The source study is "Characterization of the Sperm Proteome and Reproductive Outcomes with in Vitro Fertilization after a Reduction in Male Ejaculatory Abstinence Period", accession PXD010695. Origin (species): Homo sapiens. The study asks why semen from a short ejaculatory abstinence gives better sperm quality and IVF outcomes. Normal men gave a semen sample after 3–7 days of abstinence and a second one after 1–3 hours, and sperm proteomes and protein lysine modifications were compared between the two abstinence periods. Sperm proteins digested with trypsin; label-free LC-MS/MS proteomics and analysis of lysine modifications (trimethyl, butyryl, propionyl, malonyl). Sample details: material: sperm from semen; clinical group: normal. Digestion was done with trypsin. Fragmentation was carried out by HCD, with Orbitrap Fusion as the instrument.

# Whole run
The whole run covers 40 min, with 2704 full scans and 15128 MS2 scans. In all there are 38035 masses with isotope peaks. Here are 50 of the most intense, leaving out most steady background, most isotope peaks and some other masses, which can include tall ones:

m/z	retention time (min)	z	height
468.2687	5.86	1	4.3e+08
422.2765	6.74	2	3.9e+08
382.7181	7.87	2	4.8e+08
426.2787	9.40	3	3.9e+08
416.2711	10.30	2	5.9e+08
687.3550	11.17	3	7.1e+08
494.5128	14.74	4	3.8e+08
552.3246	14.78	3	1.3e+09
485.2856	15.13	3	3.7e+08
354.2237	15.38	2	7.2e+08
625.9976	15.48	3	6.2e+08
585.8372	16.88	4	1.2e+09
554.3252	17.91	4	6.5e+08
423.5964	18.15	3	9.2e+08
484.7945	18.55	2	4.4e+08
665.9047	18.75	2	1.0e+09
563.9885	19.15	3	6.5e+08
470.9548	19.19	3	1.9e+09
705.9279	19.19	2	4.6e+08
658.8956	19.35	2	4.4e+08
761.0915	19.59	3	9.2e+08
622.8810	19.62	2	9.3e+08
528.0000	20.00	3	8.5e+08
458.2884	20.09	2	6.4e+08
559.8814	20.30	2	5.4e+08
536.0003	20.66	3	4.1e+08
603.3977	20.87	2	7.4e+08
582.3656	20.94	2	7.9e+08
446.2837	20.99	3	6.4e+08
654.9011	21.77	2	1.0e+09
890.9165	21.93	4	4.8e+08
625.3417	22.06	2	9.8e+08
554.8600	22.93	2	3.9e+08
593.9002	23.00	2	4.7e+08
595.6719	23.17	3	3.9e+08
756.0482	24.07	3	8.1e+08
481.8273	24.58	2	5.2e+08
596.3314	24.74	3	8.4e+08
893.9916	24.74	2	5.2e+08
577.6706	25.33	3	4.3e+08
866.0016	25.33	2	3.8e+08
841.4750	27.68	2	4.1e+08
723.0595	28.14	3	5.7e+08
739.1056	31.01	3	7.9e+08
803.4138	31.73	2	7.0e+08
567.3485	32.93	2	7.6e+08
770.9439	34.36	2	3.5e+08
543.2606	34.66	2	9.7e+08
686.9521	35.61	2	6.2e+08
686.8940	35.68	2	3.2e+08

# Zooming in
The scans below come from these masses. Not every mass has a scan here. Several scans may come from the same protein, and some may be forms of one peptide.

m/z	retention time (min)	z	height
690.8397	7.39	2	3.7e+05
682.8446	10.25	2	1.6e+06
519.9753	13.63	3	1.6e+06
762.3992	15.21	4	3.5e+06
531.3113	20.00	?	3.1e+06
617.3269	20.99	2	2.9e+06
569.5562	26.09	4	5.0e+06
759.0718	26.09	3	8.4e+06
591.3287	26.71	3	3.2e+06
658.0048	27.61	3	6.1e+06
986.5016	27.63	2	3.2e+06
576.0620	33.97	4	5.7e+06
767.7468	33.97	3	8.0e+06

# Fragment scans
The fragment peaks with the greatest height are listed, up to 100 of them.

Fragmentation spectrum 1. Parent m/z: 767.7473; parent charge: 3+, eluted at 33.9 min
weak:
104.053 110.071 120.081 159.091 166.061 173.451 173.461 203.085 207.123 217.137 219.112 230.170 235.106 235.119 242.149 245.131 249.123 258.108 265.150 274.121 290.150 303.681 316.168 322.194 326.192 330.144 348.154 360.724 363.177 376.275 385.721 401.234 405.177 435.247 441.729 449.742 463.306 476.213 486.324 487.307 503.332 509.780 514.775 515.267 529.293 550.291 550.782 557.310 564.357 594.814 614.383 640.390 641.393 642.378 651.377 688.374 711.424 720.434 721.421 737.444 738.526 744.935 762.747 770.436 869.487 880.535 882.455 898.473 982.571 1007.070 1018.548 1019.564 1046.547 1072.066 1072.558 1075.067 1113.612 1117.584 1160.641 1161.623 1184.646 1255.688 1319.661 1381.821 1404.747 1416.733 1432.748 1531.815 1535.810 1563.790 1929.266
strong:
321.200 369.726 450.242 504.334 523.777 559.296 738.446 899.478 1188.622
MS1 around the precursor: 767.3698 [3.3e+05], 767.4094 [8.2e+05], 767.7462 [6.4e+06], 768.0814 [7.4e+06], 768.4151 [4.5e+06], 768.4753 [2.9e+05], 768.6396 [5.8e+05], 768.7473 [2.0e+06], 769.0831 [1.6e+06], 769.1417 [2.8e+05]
Peptide call: (tmt)-GNQLQEFAAMLMPHQK(tmt)
Probability: 0.99
Assignments:
104.053  Imm-M
110.071  Imm-H
120.081  Imm-F
203.085  int. AM
207.123  int. PH-CO
217.137  int. ML-CO
219.112  int. FA
230.170  intact tag
235.119  int. PH
242.149  int. QL
245.131  int. ML
258.108  int. QE
274.121  int. AAM
290.150  int. FAA
316.168  int. AML
321.200  y3++
330.144  int. EFA-H2O
348.154  int. EFA
363.177  int. PHQ
369.726  y4++
376.275  y1
401.234  b2
405.177  int. QEF
435.247  y5++
476.213  int. QEFA
486.324  y2-H2O
487.307  y2-NH3
504.334  y2
529.293  b3
557.310  y7++
614.383  a4
641.393  y3
642.378  b4
720.434  y4-H2O
721.421  y4-NH3
738.446  y4
770.436  b5
869.487  y5
882.455  b6-NH3
899.478  b6
982.571  y6
1018.548  a7
1046.547  b7
1113.612  y7
1117.584  b8
1184.646  y8
1188.622  b9
1255.688  y9
1319.661  b10
1404.747  a11
1432.748  b11
1563.790  b12

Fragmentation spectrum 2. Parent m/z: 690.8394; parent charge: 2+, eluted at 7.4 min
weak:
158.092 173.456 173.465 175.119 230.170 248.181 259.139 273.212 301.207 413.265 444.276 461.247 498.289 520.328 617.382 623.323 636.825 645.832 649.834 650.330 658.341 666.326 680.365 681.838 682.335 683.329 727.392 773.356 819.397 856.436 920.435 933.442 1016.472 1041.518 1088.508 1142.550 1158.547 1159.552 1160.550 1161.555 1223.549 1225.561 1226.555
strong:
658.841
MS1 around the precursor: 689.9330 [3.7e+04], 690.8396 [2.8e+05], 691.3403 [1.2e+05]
Peptide call: (tmt)-AM(ox)NTQENATR
Probability: 0.90
Assignments:
158.092  y1-NH3
175.119  y1
230.170  intact tag
259.139  y2-NH3
273.212  a1
301.207  b1
461.247  y4
498.289  b3-CH4SO
658.841  precursor-CH4SO++
681.838  precursor-H2O++
682.335  precursor-H2O++ isotope
727.392  b5-CH4SO
819.397  y7
856.436  b6-CH4SO
920.435  b6
933.442  y8
1016.472  b7-H2O
1041.518  b8-CH4SO

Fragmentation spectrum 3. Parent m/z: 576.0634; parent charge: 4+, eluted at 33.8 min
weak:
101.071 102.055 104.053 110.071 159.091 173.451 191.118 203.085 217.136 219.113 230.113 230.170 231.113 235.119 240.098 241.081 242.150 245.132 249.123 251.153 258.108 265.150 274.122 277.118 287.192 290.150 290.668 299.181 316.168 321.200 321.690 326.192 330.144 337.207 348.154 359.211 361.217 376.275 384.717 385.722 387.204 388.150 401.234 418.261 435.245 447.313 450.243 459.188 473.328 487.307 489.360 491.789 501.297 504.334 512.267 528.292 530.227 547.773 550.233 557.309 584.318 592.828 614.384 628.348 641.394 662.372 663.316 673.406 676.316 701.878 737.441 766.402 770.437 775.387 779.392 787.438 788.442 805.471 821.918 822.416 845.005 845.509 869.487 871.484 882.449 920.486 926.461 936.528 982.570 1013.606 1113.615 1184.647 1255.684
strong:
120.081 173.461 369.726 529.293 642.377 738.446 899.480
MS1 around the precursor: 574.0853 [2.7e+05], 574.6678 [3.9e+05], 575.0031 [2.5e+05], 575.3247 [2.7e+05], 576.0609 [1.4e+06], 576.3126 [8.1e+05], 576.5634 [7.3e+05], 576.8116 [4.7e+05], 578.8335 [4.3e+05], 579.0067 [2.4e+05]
Same neutral mass as scan 1, in a different charge state and at about the same time. Shared peaks include that scan's y4++, y5, y5++, y6, y7, y7++, y8 and y9.
Peptide call: (tmt)-GNQLQEFAAMLMPHQK(tmt)
Probability: 0.99
Assignments:
101.071  Imm-Q
102.055  Imm-E
104.053  Imm-M
110.071  Imm-H
120.081  Imm-F
191.118  int. FA-CO
203.085  int. AM
217.136  int. ML-CO
219.113  int. FA
230.113  int. QE-CO
230.170  intact tag
235.119  int. PH
240.098  int. QE-H2O
242.150  int. QL
245.132  int. ML
249.123  int. EF-CO
258.108  int. QE
274.122  int. AAM
277.118  int. EF
287.192  b1
290.150  int. FAA
316.168  int. AML
321.200  y3++
330.144  int. EFA-H2O
348.154  int. EFA
361.217  y4-NH3++
369.726  y4++
376.275  y1
387.204  int. AAML
401.234  b2
435.245  y5++
487.307  y2-NH3
491.789  y6++
501.297  a3
504.334  y2
512.267  b3-NH3
529.293  b3
557.309  y7++
584.318  y8-NH3++
592.828  y8++
614.384  a4
628.348  y9++
641.394  y3
642.377  b4
701.878  y10++
738.446  y4
766.402  y11++
770.437  b5
821.918  y12-NH3++
822.416  y12-NH3++ isotope
869.487  y5
871.484  a6
882.449  b6-NH3
899.480  b6
982.570  y6
1113.615  y7
1184.647  y8
1255.684  y9

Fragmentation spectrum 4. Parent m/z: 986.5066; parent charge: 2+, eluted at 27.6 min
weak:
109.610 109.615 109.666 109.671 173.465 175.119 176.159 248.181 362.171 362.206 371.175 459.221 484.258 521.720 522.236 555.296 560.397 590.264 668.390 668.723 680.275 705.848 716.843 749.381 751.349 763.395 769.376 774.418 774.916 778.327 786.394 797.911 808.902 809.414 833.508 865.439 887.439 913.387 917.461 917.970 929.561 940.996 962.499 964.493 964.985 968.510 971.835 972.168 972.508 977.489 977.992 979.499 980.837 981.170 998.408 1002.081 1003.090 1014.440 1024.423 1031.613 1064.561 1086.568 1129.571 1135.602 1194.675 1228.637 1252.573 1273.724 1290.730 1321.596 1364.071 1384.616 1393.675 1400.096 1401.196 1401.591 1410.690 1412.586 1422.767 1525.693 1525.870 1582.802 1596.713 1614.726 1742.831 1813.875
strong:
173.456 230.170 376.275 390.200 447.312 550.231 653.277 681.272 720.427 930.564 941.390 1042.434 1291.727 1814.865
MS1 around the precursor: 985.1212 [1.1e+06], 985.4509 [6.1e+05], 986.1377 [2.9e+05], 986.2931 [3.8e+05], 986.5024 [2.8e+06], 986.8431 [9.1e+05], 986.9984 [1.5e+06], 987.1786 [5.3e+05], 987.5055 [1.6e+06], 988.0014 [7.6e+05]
Peptide call: (tmt)-C(cam)C(cam)MPYTPIC(cam)IAK(tmt)
Probability: 0.90
Assignments:
230.170  intact tag
362.171  int. PYT
362.206  a1
371.175  int. PIC(cam)
376.275  y1
390.200  b1
447.312  y2
459.221  int. PYTP
484.258  int. PIC(cam)I
522.236  a2
550.231  b2
555.296  int. PIC(cam)IA
560.397  y3
653.277  a3
681.272  b3
720.427  y4
778.327  b4
833.508  y5
913.387  a5
930.564  y6
941.390  b5
977.489  precursor-H2O++
977.992  precursor-NH3++
1014.440  a6
1024.423  b6-H2O
1031.613  y7
1042.434  b6
1194.675  y8
1252.573  b8
1273.724  y9-H2O
1291.727  y9
1422.767  y10
1525.693  b10
1582.802  y11
1596.713  b11

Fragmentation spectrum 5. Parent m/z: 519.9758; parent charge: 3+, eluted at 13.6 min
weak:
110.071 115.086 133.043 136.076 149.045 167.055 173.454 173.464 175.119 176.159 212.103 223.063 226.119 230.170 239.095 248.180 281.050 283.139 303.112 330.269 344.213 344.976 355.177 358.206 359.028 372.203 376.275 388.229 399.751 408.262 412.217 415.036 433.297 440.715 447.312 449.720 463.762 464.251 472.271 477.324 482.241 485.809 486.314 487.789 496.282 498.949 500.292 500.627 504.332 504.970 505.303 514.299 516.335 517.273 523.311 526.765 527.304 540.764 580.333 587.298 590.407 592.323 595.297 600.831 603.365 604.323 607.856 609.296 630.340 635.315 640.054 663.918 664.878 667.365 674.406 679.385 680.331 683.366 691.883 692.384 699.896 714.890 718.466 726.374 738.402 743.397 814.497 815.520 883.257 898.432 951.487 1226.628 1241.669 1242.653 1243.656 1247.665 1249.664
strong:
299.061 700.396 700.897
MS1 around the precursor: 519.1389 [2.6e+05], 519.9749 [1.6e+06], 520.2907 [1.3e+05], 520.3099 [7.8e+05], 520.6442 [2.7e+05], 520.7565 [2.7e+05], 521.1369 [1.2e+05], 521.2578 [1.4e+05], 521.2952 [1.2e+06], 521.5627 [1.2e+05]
Peptide call: (tmt)-NQDRPQLTK(tmt)
Probability: 0.99
Assignments:
230.170  intact tag
344.213  b1
372.203  b4++
376.275  y1
399.751  y5-NH3++
408.262  y5++
412.217  b5-NH3++
472.271  b2
477.324  y2
486.314  y6++
514.299  precursor-NH3+++
587.298  b3
590.407  y3
607.856  y8++
718.466  y4
726.374  b4-NH3
743.397  b4
815.520  y5
951.487  b6-NH3

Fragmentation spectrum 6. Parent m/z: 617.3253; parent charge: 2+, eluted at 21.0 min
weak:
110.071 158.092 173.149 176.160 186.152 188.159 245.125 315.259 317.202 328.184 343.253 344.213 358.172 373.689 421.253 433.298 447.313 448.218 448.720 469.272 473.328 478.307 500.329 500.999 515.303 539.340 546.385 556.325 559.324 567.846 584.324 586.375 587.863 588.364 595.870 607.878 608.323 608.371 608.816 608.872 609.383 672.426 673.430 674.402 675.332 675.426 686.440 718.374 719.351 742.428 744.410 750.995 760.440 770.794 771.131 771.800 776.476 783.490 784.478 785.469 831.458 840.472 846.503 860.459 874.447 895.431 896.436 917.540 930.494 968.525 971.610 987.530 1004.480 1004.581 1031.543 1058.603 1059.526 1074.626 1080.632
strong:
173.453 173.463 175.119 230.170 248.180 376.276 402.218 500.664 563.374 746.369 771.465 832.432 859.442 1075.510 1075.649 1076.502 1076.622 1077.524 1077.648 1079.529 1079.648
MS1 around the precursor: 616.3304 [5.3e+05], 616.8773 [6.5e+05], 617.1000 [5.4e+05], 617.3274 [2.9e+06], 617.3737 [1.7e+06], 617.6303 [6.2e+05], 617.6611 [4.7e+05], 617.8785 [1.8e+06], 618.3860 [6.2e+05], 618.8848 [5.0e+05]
Peptide call: (tmt)-GDLC(cam)ALAER
Probability: 0.99
Assignments:
158.092  y1-NH3
175.119  y1
230.170  intact tag
358.172  y3-NH3
402.218  b2
515.303  b3
559.324  y5
608.323  precursor-H2O++
608.816  precursor-NH3++
675.332  b4
718.374  a5
719.351  y6
746.369  b5
831.458  a6
832.432  y7
859.442  b6
930.494  b7
1031.543  a8
1059.526  b8

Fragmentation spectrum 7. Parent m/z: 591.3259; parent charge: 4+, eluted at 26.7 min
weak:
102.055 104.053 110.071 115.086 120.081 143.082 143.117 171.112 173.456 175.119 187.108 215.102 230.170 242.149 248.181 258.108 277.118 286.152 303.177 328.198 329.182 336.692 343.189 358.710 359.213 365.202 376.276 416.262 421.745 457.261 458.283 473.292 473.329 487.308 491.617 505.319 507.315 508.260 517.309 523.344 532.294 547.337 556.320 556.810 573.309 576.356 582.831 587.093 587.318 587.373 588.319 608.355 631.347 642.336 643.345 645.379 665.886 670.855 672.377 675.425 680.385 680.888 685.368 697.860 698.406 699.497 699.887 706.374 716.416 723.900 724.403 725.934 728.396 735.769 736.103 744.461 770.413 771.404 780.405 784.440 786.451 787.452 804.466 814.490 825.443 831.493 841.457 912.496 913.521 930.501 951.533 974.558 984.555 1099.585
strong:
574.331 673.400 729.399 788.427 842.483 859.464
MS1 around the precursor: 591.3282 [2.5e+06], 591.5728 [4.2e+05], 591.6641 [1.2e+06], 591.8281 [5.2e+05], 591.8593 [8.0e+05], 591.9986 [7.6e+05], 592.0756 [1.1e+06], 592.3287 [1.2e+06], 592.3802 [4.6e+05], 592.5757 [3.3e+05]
Peptide call: K(tmt)DDPVTNLNNAFEVAEK(tmt)
Probability: 0.80
Alternative assignments: (tmt)-KDDPVTNLNNAFEVAEK(tmt) (0.10)
Assignments for the first candidate:
102.055  Imm-E
120.081  Imm-F
230.170  intact tag
286.152  b3-NH3++
343.189  b4++
376.276  y1
473.292  b2
487.308  y2-H2O
505.319  y2
556.810  b8++
576.356  y3
588.319  b3
670.855  b10++
675.425  y4
685.368  b4
697.860  b11-NH3++
706.374  b11++
784.440  b5
786.451  y5-H2O
804.466  y5
951.533  y6

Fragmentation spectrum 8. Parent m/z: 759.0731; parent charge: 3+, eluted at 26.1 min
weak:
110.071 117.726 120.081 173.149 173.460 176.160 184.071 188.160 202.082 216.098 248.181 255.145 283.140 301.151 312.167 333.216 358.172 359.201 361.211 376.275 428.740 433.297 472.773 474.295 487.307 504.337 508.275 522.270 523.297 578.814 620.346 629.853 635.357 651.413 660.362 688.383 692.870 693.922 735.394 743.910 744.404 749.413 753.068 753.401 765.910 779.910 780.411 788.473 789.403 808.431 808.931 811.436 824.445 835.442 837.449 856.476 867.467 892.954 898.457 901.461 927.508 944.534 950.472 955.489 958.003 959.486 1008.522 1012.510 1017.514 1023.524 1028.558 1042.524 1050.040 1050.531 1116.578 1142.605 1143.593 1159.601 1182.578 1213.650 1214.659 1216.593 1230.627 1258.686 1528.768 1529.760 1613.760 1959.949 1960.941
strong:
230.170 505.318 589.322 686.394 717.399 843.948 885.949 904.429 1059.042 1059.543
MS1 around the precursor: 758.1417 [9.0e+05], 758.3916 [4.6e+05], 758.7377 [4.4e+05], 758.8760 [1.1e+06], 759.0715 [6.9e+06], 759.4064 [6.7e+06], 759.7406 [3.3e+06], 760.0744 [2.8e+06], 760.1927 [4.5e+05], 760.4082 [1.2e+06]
Peptide call: (tmt)-MLDAEDIVNTARPDEK(tmt)
Probability: 0.99
Assignments:
216.098  int. NT
230.170  intact tag
333.216  a1
359.201  y4++
361.211  b1
376.275  y1
428.740  y5-NH3++
472.773  y6++
474.295  b2
487.307  y2-H2O
505.318  y2
523.297  y7++
589.322  b3
620.346  y3
629.853  y9++
660.362  b4
686.394  y10++
717.399  y4
735.394  y11-NH3++
743.910  y11++
753.068  precursor-H2O+++
753.401  precursor-NH3+++
779.910  b12++
780.411  b12++ isotope
789.403  b5
808.431  y12++
808.931  y12++ isotope
835.442  y13-NH3++
843.948  y13++
856.476  y5-NH3
885.949  b14++
892.954  y14-NH3++
901.461  y14++
904.429  b6
927.508  y6-NH3
944.534  y6
950.472  b15++
958.003  y15++
1017.514  b7
1028.558  y7-NH3
1116.578  b8
1142.605  y8-NH3
1230.627  b9
1258.686  y9

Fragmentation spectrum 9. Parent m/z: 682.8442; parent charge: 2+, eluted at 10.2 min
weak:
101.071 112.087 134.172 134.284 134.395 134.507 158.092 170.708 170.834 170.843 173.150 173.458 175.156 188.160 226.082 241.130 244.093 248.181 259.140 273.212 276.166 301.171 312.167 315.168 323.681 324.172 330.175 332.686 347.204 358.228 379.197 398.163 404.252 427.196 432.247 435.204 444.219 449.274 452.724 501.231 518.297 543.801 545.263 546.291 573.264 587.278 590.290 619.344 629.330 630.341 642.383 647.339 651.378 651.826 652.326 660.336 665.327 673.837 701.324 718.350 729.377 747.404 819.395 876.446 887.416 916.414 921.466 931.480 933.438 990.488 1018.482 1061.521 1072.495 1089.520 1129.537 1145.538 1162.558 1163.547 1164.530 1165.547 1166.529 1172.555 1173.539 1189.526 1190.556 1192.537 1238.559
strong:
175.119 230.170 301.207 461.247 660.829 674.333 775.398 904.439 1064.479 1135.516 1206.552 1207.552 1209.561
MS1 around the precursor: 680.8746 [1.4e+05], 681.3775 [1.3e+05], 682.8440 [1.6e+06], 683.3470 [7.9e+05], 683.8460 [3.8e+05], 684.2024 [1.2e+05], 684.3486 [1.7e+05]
Against scan 2, the neutral mass is about 15.99 Da lighter. The peaks in common include that scan's b1, y1, y4, y7 and y8. Moved by the same mass: that scan's b6 to 904.439.
Peptide call: (tmt)-AMNTQENATR
Probability: 0.99
Assignments:
101.071  Imm-Q
112.087  Imm-R-NH3
158.092  y1-NH3
175.119  y1
226.082  int. EN-H2O
230.170  intact tag
244.093  int. EN
259.140  y2-NH3
273.212  a1
276.166  y2
301.207  b1
330.175  y3-NH3
347.204  y3
404.252  a2
432.247  b2
444.219  y4-NH3
461.247  y4
518.297  a3
546.291  b3
573.264  y5-NH3
590.290  y5
619.344  a4
629.330  b4-H2O
647.339  b4
673.837  precursor-H2O++
674.333  precursor-NH3++
701.324  y6-NH3
718.350  y6
747.404  a5
775.398  b5
819.395  y7
876.446  a6
887.416  b6-NH3
904.439  b6
916.414  y8-NH3
933.438  y8
990.488  a7
1018.482  b7
1061.521  a8
1064.479  y9
1072.495  b8-NH3
1089.520  b8
1172.555  b9-H2O
1173.539  b9-NH3

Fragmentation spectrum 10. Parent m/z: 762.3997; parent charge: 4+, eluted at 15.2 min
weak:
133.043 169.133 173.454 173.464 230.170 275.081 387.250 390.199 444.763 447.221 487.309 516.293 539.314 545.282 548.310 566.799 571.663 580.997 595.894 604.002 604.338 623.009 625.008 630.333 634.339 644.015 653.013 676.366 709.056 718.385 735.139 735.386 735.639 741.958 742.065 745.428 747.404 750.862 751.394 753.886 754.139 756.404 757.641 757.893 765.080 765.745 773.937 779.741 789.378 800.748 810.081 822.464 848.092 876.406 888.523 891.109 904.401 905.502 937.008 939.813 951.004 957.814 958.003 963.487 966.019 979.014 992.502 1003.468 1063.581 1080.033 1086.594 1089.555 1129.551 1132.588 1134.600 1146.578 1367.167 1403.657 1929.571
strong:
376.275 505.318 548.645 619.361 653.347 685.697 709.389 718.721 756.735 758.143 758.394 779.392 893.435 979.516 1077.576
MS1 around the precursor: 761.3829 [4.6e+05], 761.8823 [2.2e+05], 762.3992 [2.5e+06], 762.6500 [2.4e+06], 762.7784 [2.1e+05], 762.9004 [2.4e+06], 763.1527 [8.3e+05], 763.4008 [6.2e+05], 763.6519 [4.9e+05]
Peptide call: (tmt)-K(tmt)GEDEDK(tmt)GPPC(cam)GPVNC(cam)NEK(tmt)
Probability: 0.99
Assignments:
133.043  Imm-C(cam)
230.170  intact tag
275.081  int. NC(cam)
376.275  y1
387.250  b3++
390.199  y4++
444.763  b4++
447.221  y5++
487.309  y2-H2O
505.318  y2
516.293  b8+++
545.282  y7++
548.645  b9+++
566.799  b6++
580.997  b10+++
619.361  y3
634.339  b11+++
653.347  b12+++
685.697  b13+++
718.721  b14+++
745.428  b7++
750.862  y11++
756.735  b15+++
757.893  precursor-H2O++++
758.143  precursor-NH3++++
758.394  precursor-NH3++++ isotope
773.937  b8++
779.392  y4
810.081  b16+++
822.464  b9++
848.092  b17+++
876.406  y5-NH3
888.523  b4
891.109  b18+++
893.435  y5
951.004  b11++
958.003  y13++
979.516  b12++
992.502  y6
1077.576  b14++
1080.033  y15++
1089.555  y7
1129.551  y8-NH3
1132.588  b6
1134.600  b15++
1146.578  y8
1403.657  y10

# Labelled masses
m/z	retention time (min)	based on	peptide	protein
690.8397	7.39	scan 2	(tmt)-AM(ox)NTQENATR	ABCB6
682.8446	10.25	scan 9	(tmt)-AMNTQENATR	ABCB6
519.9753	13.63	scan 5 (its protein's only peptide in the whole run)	(tmt)-NQDRPQLTK(tmt)	CERS4 (rests on one peptide)
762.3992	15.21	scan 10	(tmt)-K(tmt)GEDEDK(tmt)GPPC(cam)GPVNC(cam)NEK(tmt)	PSME1
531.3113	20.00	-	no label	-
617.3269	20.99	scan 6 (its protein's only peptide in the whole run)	(tmt)-GDLC(cam)ALAER	BLOC1S3 (rests on one peptide)
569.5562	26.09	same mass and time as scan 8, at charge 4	(tmt)-MLDAEDIVNTARPDEK(tmt)	ACTN4
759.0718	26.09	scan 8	(tmt)-MLDAEDIVNTARPDEK(tmt)	ACTN4
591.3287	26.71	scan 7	K(tmt)DDPVTNLNNAFEVAEK(tmt) (site uncertain)	ACTN4
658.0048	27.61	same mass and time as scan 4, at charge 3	(tmt)-C(cam)C(cam)MPYTPIC(cam)IAK(tmt)	XPNPEP1
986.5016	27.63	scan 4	(tmt)-C(cam)C(cam)MPYTPIC(cam)IAK(tmt)	XPNPEP1
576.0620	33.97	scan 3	(tmt)-GNQLQEFAAMLMPHQK(tmt)	COPS4
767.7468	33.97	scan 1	(tmt)-GNQLQEFAAMLMPHQK(tmt)	COPS4

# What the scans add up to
- Scans 7 and 8: 2 peptides of Alpha-actinin-4 (ACTN4, O43707). These scans cover residues 217-233 and 240-255 of its 911 residues.